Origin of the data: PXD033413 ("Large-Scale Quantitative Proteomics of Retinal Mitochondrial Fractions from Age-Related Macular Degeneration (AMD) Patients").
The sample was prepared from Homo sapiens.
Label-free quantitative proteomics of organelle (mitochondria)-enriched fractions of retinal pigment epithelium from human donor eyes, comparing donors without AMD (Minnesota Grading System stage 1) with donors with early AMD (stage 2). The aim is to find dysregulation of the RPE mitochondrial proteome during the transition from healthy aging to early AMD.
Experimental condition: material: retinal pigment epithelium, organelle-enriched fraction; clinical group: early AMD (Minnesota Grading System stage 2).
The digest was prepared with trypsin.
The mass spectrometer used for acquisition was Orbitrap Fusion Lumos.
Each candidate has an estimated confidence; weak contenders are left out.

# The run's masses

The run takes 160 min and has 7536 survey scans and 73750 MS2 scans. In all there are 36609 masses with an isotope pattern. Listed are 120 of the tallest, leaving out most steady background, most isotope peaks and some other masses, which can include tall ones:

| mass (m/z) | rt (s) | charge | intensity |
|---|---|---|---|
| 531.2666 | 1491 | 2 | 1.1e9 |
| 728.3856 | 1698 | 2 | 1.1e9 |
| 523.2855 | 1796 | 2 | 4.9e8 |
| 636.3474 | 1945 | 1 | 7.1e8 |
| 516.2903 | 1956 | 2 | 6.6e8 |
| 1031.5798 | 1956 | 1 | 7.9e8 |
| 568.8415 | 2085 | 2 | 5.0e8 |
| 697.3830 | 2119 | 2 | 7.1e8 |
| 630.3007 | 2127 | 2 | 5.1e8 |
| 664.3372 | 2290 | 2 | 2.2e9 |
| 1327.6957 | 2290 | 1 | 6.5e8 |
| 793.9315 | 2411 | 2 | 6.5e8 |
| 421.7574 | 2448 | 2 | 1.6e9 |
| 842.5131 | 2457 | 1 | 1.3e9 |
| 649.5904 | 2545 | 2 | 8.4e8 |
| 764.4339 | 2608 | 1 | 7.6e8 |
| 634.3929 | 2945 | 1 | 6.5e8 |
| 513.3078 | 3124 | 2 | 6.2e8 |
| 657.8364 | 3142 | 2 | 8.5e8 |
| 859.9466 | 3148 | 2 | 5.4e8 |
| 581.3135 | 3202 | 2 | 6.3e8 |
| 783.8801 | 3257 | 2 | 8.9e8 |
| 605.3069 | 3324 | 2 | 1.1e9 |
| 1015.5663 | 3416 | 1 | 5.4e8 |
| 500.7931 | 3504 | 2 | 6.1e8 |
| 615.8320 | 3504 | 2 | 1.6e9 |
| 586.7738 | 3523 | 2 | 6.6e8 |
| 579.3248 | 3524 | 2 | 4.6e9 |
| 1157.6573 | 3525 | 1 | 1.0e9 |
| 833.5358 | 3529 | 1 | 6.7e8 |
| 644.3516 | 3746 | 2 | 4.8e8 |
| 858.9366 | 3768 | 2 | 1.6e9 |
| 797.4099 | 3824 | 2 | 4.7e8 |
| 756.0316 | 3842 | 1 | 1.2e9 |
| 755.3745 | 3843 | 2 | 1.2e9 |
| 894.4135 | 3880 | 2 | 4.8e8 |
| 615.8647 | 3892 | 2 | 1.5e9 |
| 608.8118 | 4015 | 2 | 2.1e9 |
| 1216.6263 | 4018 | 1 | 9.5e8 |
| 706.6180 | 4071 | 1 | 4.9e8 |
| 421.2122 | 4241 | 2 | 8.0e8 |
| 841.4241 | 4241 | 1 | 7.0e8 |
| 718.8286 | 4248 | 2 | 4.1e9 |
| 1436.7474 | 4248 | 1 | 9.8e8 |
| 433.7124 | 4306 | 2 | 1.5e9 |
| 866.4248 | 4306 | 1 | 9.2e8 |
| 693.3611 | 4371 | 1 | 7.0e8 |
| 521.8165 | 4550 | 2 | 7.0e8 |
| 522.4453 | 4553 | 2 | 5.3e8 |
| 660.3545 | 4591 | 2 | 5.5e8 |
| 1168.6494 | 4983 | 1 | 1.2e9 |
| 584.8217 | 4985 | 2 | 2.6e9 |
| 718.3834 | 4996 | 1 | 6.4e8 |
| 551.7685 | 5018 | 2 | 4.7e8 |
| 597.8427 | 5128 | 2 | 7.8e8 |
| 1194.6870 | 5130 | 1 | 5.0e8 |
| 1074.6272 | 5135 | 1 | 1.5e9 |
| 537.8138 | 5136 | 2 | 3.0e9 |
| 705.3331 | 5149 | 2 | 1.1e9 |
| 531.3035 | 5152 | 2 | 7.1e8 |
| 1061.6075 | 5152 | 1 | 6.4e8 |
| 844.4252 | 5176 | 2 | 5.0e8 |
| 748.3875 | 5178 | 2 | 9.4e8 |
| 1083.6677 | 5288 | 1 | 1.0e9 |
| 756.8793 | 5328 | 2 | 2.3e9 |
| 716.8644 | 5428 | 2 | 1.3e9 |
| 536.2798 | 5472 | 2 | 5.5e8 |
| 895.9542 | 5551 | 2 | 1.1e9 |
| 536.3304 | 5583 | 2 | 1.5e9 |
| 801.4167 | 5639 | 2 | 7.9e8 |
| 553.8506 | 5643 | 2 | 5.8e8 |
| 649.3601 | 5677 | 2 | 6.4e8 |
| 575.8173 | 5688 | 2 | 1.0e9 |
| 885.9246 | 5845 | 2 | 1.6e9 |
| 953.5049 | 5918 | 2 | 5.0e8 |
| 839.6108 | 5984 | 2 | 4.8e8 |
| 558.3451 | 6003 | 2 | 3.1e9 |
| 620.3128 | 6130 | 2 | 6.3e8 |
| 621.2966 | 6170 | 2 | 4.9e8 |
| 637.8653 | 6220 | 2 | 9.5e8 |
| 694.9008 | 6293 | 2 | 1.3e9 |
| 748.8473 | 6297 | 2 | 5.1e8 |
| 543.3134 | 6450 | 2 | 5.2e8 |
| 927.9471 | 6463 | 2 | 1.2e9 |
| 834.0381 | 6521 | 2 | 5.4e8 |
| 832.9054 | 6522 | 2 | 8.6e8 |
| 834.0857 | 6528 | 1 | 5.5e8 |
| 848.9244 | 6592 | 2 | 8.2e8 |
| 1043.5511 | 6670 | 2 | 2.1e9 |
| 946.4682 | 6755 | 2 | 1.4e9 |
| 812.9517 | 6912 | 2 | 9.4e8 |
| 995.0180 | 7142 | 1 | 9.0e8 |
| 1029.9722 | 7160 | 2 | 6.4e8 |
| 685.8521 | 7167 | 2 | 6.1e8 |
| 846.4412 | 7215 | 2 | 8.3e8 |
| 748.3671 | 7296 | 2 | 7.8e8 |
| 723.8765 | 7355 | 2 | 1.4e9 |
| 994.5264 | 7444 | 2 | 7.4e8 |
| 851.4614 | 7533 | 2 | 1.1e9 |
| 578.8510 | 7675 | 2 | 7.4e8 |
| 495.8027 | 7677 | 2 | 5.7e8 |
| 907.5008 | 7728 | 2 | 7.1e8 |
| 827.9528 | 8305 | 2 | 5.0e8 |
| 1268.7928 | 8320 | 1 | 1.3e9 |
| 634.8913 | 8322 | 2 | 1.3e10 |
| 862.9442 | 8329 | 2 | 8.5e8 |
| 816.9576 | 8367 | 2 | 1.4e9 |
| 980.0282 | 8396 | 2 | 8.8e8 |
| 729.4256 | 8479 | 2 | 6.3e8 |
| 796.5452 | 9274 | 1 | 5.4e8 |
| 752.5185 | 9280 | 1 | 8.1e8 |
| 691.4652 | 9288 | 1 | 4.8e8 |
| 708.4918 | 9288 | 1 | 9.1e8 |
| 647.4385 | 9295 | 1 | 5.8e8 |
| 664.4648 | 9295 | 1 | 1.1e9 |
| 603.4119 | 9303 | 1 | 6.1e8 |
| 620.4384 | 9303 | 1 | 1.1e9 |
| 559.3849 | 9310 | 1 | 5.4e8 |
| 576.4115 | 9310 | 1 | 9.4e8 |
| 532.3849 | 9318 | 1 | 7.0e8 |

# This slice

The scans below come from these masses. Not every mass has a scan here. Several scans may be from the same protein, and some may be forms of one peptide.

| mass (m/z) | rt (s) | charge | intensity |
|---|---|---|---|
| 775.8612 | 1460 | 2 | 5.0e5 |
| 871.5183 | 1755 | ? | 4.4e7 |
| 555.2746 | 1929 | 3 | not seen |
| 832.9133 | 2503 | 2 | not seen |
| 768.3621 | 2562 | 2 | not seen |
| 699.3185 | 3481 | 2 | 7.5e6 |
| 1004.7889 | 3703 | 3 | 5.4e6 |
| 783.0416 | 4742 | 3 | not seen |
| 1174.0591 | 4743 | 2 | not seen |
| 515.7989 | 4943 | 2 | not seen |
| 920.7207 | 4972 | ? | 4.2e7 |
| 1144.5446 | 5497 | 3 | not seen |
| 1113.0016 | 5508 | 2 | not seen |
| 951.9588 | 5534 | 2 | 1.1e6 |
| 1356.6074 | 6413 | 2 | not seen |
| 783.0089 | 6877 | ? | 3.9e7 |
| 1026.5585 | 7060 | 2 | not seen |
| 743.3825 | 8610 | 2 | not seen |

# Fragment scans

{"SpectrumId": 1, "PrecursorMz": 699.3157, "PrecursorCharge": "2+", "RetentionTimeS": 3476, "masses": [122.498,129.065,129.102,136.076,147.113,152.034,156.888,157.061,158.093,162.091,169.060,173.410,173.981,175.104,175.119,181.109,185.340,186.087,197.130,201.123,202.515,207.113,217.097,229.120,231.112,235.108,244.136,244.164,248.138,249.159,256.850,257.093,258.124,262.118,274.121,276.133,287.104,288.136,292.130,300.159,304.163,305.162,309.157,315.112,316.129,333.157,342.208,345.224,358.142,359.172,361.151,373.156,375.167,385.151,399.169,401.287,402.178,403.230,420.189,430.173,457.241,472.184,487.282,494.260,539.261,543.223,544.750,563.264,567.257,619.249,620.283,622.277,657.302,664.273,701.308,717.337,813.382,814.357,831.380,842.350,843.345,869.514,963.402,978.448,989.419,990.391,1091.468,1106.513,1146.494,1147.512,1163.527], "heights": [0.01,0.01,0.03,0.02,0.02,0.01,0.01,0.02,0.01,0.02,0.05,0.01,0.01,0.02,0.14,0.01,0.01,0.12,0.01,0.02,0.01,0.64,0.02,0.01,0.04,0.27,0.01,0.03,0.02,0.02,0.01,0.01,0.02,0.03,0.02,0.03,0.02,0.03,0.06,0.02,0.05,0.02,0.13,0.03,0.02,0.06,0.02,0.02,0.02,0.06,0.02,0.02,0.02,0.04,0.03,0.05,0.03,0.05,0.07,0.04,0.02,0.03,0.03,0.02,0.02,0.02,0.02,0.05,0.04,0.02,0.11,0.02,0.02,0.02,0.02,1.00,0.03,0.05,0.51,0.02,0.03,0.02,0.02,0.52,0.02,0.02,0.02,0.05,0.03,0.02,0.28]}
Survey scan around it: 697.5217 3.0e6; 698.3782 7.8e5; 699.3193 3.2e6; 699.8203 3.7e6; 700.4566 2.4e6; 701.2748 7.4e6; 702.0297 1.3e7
Ranking:
- SFGQFNPGC(+57.02)VER	confident, 99%
Source protein: RNA-binding protein 47 (RBM47, A0AV96)
Assignments: 717.337 -> y6, 207.113 -> a2, 978.448 -> y8, 831.380 -> y7, 1163.527 -> y10, 235.108 -> b2, 175.119 -> y1, 186.087 -> int. GQ, 620.283 -> y5, 420.189 -> b4, 359.172 -> y6++, 333.157 -> int. FGQ, 292.130 -> b3, 814.357 -> y7-NH3, 403.230 -> y3, 1106.513 -> y9, 563.264 -> y4, 304.163 -> y2, 567.257 -> b5, 1146.494 -> y10-NH3, 276.133 -> int. QF, 262.118 -> int. FN, 315.112 -> int. PGC(+57.02), 402.178 -> b4-H2O, 664.273 -> b6-NH3, 544.750 -> y9-H2O++, 543.223 -> int. PGC(+57.02)VE, 201.123 -> int. VE-CO, 248.138 -> int. QF-CO, 539.261 -> a5, 217.097 -> b2-H2O, 274.121 -> b3-H2O, 158.093 -> y1-NH3, 229.120 -> int. VE

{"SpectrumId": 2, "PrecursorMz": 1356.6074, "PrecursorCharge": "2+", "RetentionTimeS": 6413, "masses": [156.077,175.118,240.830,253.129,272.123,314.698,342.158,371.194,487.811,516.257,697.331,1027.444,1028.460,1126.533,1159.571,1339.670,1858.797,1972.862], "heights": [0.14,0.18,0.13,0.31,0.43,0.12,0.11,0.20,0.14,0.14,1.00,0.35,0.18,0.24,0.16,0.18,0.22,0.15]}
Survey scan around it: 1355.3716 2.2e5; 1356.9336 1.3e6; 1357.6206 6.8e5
Ranking:
- AAEVPSSVIEDC(+57.02)DNVVTGGDPFYDR	fairly confident, 90%
Source protein: Kinesin-like protein KIF1A (KIF1A, Q12756)
Assignments: 697.331 -> y5, 272.123 -> b3, 1027.444 -> y9, 1126.533 -> y10, 371.194 -> b4, 175.118 -> y1

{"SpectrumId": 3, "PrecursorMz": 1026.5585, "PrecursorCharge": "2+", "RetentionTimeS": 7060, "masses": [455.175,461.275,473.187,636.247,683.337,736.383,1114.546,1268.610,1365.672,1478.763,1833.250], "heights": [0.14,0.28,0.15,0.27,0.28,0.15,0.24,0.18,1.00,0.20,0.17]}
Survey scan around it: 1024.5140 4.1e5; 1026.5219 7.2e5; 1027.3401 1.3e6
Ranking:
- IISFLLPPDESLHSLQSR	tentative, 60%
Source protein: Inhibitor of nuclear factor kappa-B kinase subunit alpha (CHUK, O15111), if the peptide is right
Assignments: 1365.672 -> y12, 461.275 -> b4, 683.337 -> y12++, 1478.763 -> y13, 1268.610 -> y11

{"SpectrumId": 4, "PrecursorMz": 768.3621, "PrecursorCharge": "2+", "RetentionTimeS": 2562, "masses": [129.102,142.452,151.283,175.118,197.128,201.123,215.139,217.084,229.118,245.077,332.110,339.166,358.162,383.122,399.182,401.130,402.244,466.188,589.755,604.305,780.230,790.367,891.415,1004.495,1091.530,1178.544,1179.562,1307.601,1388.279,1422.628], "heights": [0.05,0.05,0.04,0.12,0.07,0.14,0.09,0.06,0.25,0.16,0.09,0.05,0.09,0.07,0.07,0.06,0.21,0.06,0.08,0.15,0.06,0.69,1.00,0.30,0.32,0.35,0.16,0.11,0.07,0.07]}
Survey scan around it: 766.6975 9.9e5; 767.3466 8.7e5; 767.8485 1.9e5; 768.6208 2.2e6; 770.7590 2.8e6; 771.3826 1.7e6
Ranking:
- IDESSLTGESDQVR	confident, 99%
Source protein: Plasma membrane calcium-transporting ATPase 2 (ATP2B2, Q01814)
Assignments: 891.415 -> y8, 790.367 -> y7, 1091.530 -> y10, 1004.495 -> y9, 229.118 -> b2, 402.244 -> y3, 245.077 -> int. DE, 604.305 -> y5, 201.123 -> a2, 175.118 -> y1, 1307.601 -> y12, 332.110 -> int. DES, 215.139 -> int. LT, 358.162 -> b3, 1422.628 -> y13, 197.128 -> int. LT-H2O

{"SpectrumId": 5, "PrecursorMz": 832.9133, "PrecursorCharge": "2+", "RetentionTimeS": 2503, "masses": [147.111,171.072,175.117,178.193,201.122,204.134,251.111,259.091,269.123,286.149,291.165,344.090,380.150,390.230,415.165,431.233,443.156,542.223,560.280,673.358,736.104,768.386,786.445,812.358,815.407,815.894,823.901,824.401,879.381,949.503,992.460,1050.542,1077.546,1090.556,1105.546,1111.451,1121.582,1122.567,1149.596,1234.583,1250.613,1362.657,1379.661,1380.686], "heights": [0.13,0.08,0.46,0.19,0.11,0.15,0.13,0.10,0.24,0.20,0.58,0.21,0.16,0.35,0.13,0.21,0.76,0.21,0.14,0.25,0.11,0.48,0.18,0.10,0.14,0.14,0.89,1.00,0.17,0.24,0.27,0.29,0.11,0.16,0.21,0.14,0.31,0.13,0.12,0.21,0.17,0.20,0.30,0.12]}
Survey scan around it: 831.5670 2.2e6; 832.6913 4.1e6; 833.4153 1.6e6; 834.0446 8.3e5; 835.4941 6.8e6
Ranking:
- EREEATYLLEQQR	confident, 99%
Source protein: Kinesin-like protein KIF1A (KIF1A, Q12756)
Assignments: 824.401 -> p-NH3++, 823.901 -> p-H2O++, 768.386 -> y12++, 175.117 -> y1, 1121.582 -> y9, 1379.661 -> y11, 1050.542 -> y8, 992.460 -> b8, 673.358 -> y5, 949.503 -> y7, 269.123 -> b2-NH3, 431.233 -> y3, 1234.583 -> b10, 1105.546 -> b9, 286.149 -> b2, 1362.657 -> b11, 786.445 -> y6, 879.381 -> b7, 1250.613 -> y10, 560.280 -> y4, 1077.546 -> a9, 259.091 -> int. EE

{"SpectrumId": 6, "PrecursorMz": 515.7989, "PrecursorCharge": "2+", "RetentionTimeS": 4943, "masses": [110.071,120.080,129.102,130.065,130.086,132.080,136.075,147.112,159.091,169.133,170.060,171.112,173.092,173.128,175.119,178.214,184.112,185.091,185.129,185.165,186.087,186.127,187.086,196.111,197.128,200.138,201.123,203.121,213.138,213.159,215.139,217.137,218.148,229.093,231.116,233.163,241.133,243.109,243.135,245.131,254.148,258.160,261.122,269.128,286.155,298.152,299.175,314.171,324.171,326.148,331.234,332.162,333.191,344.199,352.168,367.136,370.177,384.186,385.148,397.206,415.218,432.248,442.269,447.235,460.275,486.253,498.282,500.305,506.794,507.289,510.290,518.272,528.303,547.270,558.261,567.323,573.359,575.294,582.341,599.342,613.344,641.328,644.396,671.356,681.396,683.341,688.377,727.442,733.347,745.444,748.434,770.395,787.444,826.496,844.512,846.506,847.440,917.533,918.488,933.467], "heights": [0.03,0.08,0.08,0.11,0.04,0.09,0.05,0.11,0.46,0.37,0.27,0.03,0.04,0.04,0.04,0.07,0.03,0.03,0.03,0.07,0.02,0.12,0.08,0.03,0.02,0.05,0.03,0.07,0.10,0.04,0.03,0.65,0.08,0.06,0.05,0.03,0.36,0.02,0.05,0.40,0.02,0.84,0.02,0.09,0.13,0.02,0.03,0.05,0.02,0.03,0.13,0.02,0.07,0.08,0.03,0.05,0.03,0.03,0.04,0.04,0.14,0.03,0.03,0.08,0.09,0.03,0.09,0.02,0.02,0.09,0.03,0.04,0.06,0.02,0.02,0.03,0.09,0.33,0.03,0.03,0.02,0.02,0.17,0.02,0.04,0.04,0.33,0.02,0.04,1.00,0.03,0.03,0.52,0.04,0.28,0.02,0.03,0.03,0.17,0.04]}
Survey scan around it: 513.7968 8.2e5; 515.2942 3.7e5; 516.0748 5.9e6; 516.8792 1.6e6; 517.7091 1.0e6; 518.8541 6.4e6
Ranking:
- WVTALELAK	confident, 99%
Source protein: Oxysterol-binding protein 1 (OSBP, P22059)
Assignments: 745.444 -> y7, 258.160 -> a2, 159.091 -> imm. W, 844.512 -> y8, 644.396 -> y6, 415.218 -> int. TALE, 286.155 -> b2, 331.234 -> y3, 147.112 -> y1, 460.275 -> y4, 507.289 -> p-NH3++, 573.359 -> y5, 129.102 -> y1-H2O, 218.148 -> y2, 314.171 -> int. ALE, 200.138 -> y2-H2O, 130.086 -> y1-NH3, 826.496 -> y8-H2O, 442.269 -> y4-H2O, 201.123 -> y2-NH3, 506.794 -> p-H2O++

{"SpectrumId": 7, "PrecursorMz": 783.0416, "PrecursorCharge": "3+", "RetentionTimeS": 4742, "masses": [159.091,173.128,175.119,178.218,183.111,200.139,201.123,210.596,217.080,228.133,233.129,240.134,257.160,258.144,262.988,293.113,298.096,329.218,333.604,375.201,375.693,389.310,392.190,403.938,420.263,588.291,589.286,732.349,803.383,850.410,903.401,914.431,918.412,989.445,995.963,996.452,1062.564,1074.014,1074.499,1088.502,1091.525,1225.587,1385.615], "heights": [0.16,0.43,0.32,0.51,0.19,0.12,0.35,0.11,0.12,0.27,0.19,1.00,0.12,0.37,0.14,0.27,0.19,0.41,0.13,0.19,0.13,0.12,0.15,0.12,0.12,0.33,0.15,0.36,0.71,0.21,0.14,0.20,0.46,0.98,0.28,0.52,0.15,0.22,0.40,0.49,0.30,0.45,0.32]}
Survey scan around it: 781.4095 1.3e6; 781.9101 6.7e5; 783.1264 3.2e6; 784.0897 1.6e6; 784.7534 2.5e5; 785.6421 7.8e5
Ranking:
- VTGVYELSLC(+57.02)HVADAGSPGMQR	confident, 99%
Source protein: Kinesin-like protein KIF1A (KIF1A, Q12756)
Assignments: 240.134 -> b3-H2O, 989.445 -> y10, 803.383 -> y8, 1088.502 -> y11, 918.412 -> y9, 1225.587 -> y12, 173.128 -> a2, 258.144 -> b3, 732.349 -> y7, 201.123 -> b2, 588.291 -> y5, 1385.615 -> y13, 175.119 -> y1, 995.963 -> y18++, 293.113 -> int. YE, 1074.014 -> y20++, 914.431 -> y17++, 183.111 -> b2-H2O, 298.096 -> int. C(+57.02)H

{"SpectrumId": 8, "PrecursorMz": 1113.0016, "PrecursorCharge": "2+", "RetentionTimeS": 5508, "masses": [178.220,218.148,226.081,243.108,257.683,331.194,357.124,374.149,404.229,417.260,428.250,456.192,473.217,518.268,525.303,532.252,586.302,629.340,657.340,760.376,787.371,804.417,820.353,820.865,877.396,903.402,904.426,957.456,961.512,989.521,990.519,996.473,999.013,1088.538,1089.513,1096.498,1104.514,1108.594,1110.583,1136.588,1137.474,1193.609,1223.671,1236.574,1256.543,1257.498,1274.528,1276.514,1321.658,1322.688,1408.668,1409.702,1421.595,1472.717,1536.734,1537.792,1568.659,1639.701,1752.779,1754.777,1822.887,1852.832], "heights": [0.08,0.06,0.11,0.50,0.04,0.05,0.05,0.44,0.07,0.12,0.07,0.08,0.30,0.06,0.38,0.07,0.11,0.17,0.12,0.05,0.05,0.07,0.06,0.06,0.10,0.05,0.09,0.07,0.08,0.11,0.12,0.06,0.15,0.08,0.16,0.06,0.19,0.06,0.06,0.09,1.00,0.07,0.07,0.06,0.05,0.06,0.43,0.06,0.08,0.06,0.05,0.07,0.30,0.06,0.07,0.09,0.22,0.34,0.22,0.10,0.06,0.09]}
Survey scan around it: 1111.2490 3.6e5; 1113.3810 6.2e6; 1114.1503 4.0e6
Ranking:
- NQMVIAFFHPYC(+57.02)NAGGGGER	fairly confident, 90%
Source protein: GDP-Man:Man(3)GlcNAc(2)-PP-Dol alpha-1,2-mannosyltransferase (ALG11, Q2TAA5)
Assignments: 1137.474 -> y11, 243.108 -> b2, 374.149 -> b3, 1274.528 -> y12, 1639.701 -> y15, 1421.595 -> y13, 473.217 -> b4, 1568.659 -> y14, 1752.779 -> y16, 629.340 -> a6, 657.340 -> b6, 226.081 -> b2-NH3, 586.302 -> b5, 456.192 -> b4-NH3, 1088.538 -> b9, 804.417 -> b7, 532.252 -> y6, 1257.498 -> y12-NH3, 820.353 -> y15++, 787.371 -> b7-NH3, 1256.543 -> y12-H2O, 357.124 -> b3-NH3

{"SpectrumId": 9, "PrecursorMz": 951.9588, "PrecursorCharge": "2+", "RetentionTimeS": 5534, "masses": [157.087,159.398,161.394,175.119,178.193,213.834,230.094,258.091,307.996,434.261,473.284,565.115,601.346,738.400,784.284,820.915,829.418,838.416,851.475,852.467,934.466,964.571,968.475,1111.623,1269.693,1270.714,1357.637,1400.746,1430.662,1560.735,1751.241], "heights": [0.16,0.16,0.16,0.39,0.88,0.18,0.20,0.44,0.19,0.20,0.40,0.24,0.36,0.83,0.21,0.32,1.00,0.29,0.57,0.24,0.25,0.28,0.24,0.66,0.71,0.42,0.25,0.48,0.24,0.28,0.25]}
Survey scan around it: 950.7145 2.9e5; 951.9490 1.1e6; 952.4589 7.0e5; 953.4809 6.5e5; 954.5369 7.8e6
Ranking:
- GGMPC(+57.02)MGTFLLHQGIQR	confident, 99%
Source protein: Kinesin-like protein KIF1A (KIF1A, Q12756)
Assignments: 829.418 -> y14++, 738.400 -> y6, 1269.693 -> y11, 1111.623 -> y9, 851.475 -> y7, 1400.746 -> y12, 258.091 -> int. PC(+57.02), 473.284 -> y4, 175.119 -> y1, 601.346 -> y5, 820.915 -> y14-NH3++, 964.571 -> y8, 1430.662 -> b13, 230.094 -> int. PC(+57.02)-CO

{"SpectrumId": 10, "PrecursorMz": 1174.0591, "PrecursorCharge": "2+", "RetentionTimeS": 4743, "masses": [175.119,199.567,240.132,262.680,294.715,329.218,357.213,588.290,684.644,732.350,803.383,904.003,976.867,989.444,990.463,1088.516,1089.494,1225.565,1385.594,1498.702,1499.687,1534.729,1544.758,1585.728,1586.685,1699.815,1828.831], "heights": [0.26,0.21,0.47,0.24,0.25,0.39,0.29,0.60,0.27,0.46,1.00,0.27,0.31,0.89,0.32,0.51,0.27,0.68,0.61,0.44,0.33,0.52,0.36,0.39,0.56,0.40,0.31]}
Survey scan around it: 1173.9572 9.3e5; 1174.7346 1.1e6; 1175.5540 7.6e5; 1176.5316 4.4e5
The same neutral mass as scan 7, in a different charge state and at about the same time. Shared peaks include scan 7's y1, y5, y7, y8, y10, y11, y12 and y13.
Ranking:
- VTGVYELSLC(+57.02)HVADAGSPGMQR	confident, 99%
Source protein: Kinesin-like protein KIF1A (KIF1A, Q12756)
Assignments: 803.383 -> y8, 989.444 -> y10, 1225.565 -> y12, 1385.594 -> y13, 588.290 -> y5, 1088.516 -> y11, 240.132 -> b3-H2O, 732.350 -> y7, 1498.702 -> y14, 329.218 -> a4, 1585.728 -> y15, 1544.758 -> b14, 357.213 -> b4, 175.119 -> y1

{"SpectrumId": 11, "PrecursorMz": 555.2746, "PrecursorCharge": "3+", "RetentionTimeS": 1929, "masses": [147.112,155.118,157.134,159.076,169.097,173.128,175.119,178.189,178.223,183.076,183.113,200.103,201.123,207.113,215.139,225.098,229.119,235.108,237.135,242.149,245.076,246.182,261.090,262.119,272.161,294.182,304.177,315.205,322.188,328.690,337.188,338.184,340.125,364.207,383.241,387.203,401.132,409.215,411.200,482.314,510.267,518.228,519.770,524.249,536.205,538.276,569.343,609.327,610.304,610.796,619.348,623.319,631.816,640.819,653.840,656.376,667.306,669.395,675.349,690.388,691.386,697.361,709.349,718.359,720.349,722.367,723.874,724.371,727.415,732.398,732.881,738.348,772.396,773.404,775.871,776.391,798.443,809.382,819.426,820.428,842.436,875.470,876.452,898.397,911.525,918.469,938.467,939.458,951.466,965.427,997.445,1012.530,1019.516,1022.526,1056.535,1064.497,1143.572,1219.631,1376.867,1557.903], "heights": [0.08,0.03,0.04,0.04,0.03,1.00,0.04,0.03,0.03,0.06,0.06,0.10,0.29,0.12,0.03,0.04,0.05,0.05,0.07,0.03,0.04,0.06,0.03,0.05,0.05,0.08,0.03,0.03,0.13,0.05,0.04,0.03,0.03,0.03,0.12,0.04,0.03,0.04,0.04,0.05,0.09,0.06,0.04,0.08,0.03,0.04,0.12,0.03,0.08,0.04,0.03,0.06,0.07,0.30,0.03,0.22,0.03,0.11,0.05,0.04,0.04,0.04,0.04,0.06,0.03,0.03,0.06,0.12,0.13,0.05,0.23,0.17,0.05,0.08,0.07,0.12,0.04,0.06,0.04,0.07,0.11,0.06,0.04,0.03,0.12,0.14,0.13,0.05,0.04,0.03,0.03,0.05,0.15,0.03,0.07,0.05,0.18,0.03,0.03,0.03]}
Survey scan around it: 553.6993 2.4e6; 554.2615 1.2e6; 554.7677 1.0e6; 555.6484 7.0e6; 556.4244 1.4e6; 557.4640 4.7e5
Compared with scan 4, this peptide measures about 128.09 Da heavier. Shared peaks include scan 4's b2. Moved by the same mass: that scan's y5 to 732.398 (y6 here), y7 to 918.469 (y8 here), y8 to 1019.516 (y9 here), y10 to 1219.631 (y11 here).
Ranking:
- IDESSLTGESDQVRK	fairly confident, 90%
Source protein: Plasma membrane calcium-transporting ATPase 2 (ATP2B2, Q01814)
Assignments: 201.123 -> a2, 1019.516 -> y9, 918.469 -> y8, 510.267 -> y9++, 147.112 -> y1, 775.871 -> y14++, 718.359 -> y13++, 229.119 -> b2, 732.398 -> y6, 709.349 -> y13-H2O++, 653.840 -> y12++, 1219.631 -> y11
Probably mixed in: TVAIHSDVDASSVHVK (3+, m/z 555.62): 246.182 -> y2, 272.161 -> b3, 383.241 -> y3, 482.314 -> y4, 569.343 -> y5, 656.376 -> y6, 727.415 -> y7, 842.436 -> y8, 938.467 -> b9, 1056.535 -> y10, 1143.572 -> y11

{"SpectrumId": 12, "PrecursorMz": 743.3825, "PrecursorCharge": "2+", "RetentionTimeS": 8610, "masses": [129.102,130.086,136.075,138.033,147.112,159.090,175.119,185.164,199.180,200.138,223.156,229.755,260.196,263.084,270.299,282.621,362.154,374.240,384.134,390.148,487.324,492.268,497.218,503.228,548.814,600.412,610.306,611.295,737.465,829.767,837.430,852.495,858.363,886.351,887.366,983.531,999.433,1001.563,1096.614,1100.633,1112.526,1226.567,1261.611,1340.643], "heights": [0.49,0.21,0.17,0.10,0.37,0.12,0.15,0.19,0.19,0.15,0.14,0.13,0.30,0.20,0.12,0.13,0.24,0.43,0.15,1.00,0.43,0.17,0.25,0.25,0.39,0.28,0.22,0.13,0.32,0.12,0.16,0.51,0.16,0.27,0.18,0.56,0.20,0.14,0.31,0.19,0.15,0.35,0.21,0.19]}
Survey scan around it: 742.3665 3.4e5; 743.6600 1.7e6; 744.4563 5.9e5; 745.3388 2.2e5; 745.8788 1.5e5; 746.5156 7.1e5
Ranking:
- C(+39.99)FVLMDHILNLK	leaning, 70%
Source protein: Inhibitor of nuclear factor kappa-B kinase subunit alpha (CHUK, O15111), if the peptide is right
Assignments: 390.148 -> b3, 983.531 -> y8, 852.495 -> y7, 129.102 -> y1-H2O, 487.324 -> y4, 374.240 -> y3, 548.814 -> y9++, 147.112 -> y1, 1226.567 -> b10, 737.465 -> y6, 1096.614 -> y9, 260.196 -> y2, 600.412 -> y5, 886.351 -> b7, 497.218 -> int. LMDH, 503.228 -> b4, 362.154 -> a3, 130.086 -> y1-NH3, 263.084 -> a2, 999.433 -> b8, 492.268 -> y8++, 858.363 -> a7, 384.134 -> int. MDH, 1112.526 -> b9

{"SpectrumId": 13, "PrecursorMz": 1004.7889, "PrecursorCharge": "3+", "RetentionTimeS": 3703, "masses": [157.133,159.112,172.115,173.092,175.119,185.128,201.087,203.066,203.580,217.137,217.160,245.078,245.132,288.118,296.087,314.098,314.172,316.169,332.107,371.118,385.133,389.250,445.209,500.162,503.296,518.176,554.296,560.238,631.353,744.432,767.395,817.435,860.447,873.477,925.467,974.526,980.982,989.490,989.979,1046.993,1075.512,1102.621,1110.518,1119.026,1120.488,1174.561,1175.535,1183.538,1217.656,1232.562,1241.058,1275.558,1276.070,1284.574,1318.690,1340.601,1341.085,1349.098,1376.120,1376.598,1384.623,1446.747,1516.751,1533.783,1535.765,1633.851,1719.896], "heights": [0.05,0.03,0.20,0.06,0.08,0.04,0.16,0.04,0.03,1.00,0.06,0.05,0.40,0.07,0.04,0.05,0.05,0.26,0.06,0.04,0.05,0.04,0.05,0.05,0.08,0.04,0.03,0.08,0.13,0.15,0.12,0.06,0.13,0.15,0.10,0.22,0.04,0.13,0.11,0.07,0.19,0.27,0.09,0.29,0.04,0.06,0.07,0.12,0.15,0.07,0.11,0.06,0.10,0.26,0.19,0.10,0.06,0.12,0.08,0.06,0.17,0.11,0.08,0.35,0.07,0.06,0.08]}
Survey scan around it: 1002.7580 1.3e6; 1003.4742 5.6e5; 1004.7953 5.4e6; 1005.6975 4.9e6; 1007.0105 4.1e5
Ranking:
- MLAESDESGDEESVSQTDKTELQNTLR	confident, 99%
Source protein: Oxysterol-binding protein 1 (OSBP, P22059)
Assignments: 217.137 -> a2, 245.132 -> b2, 1533.783 -> y13, 1119.026 -> y20++, 1102.621 -> y9, 1284.574 -> y23++, 316.169 -> b3, 974.526 -> y8, 1318.690 -> y11, 1075.512 -> y19++, 1384.623 -> y25++, 201.087 -> int. AE, 744.432 -> y6, 1217.656 -> y10, 873.477 -> y7, 631.353 -> y5, 989.490 -> y17++, 860.447 -> y15++, 767.395 -> y13++, 1183.538 -> y21++, 1349.098 -> y24++, 1446.747 -> y12, 1241.058 -> y22++, 1276.070 -> y23-NH3++, 1340.601 -> y24-NH3++, 1110.518 -> y20-NH3++, 503.296 -> y4, 175.119 -> y1, 1376.120 -> y25-NH3++, 1719.896 -> y15, 1516.751 -> y13-NH3, 1232.562 -> y22-NH3++, 1046.993 -> y18++, 288.118 -> int. AES, 332.107 -> int. ESD, 1275.558 -> y23-H2O++, 1174.561 -> y21-H2O++, 173.092 -> int. AE-CO, 314.172 -> int. LAE, 445.209 -> b4, 314.098 -> int. ESD-H2O, 245.078 -> int. DE, 157.133 -> int. LA-CO, 389.250 -> y3, 185.128 -> int. LA, 980.982 -> y17-NH3++, 203.066 -> int. SD

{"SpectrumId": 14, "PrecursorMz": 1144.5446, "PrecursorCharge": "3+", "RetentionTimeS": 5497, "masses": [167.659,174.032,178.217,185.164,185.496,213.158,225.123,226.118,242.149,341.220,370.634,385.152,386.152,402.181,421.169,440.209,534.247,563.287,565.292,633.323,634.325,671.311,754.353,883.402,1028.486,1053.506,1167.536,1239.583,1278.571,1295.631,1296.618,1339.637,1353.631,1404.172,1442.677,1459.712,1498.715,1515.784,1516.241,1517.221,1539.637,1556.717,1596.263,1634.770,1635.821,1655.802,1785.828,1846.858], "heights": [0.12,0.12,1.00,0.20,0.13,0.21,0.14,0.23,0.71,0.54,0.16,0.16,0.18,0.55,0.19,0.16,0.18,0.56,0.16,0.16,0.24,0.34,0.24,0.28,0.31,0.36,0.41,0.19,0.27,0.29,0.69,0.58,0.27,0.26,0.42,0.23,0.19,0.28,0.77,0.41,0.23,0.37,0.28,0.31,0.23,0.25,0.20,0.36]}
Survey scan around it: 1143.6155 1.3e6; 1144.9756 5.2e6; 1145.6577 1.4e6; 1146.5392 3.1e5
Ranking:
- LQC(+57.02)PQVDLFYLHAPDHGTPVEETLHAC(+57.02)QR	fairly confident, 90%
Source protein: Aflatoxin B1 aldehyde reductase member 2 (AKR7A2, O43488)
Assignments: 242.149 -> b2, 1339.637 -> y11, 402.181 -> b3, 1556.717 -> b27-NH3++, 1846.858 -> y16, 671.311 -> y5, 1634.770 -> y14, 1353.631 -> y23++, 1239.583 -> y21++, 534.247 -> y4, 386.152 -> int. QC(+57.02)P, 385.152 -> b3-NH3, 225.123 -> b2-NH3

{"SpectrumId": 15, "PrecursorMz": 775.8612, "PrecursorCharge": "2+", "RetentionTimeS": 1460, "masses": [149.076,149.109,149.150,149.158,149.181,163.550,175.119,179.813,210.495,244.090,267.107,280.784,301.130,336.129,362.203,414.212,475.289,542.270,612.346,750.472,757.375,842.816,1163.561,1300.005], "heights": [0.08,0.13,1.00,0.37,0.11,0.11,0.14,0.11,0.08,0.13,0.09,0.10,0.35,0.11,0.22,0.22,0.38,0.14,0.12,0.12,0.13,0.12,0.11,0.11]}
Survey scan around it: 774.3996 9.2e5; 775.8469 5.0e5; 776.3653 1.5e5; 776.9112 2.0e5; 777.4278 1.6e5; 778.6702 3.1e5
Ranking: not identified

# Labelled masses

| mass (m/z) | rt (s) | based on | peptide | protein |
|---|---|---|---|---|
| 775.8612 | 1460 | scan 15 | unassigned | - |
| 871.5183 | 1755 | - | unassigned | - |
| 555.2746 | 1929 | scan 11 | IDESSLTGESDQVRK | ATP2B2 |
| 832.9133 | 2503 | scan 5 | EREEATYLLEQQR | KIF1A |
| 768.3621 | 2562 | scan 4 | IDESSLTGESDQVR | ATP2B2 |
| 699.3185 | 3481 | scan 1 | SFGQFNPGC(+57.02)VER | RBM47 |
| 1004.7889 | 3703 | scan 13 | MLAESDESGDEESVSQTDKTELQNTLR | OSBP |
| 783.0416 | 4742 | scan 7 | VTGVYELSLC(+57.02)HVADAGSPGMQR | KIF1A |
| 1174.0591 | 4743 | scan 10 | VTGVYELSLC(+57.02)HVADAGSPGMQR | KIF1A |
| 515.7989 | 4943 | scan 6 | WVTALELAK | OSBP |
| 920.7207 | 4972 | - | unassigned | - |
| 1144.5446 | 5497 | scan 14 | LQC(+57.02)PQVDLFYLHAPDHGTPVEETLHAC(+57.02)QR | AKR7A2 |
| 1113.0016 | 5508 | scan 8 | NQMVIAFFHPYC(+57.02)NAGGGGER | ALG11 |
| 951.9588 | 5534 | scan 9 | GGMPC(+57.02)MGTFLLHQGIQR | KIF1A |
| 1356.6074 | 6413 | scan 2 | AAEVPSSVIEDC(+57.02)DNVVTGGDPFYDR | KIF1A |
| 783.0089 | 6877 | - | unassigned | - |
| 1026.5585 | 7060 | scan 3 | IISFLLPPDESLHSLQSR (uncertain) | CHUK, if the peptide is right |
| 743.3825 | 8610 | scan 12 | C(+39.99)FVLMDHILNLK (uncertain) | CHUK, if the peptide is right |

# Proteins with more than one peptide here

- Scans 2, 5, 7, 9 and 10: 4 peptides of Kinesin-like protein KIF1A (KIF1A, Q12756). These scans cover residues 652-664, 819-843, 1159-1175 and 1321-1342 of its 1690 residues.
- Scans 4 and 11: 2 peptides of Plasma membrane calcium-transporting ATPase 2 (ATP2B2, Q01814). These scans cover residues 236-250 of its 1243 residues.
- Scans 6 and 13: 2 peptides of Oxysterol-binding protein 1 (OSBP, P22059). These scans cover residues 172-180 and 186-212 of its 807 residues.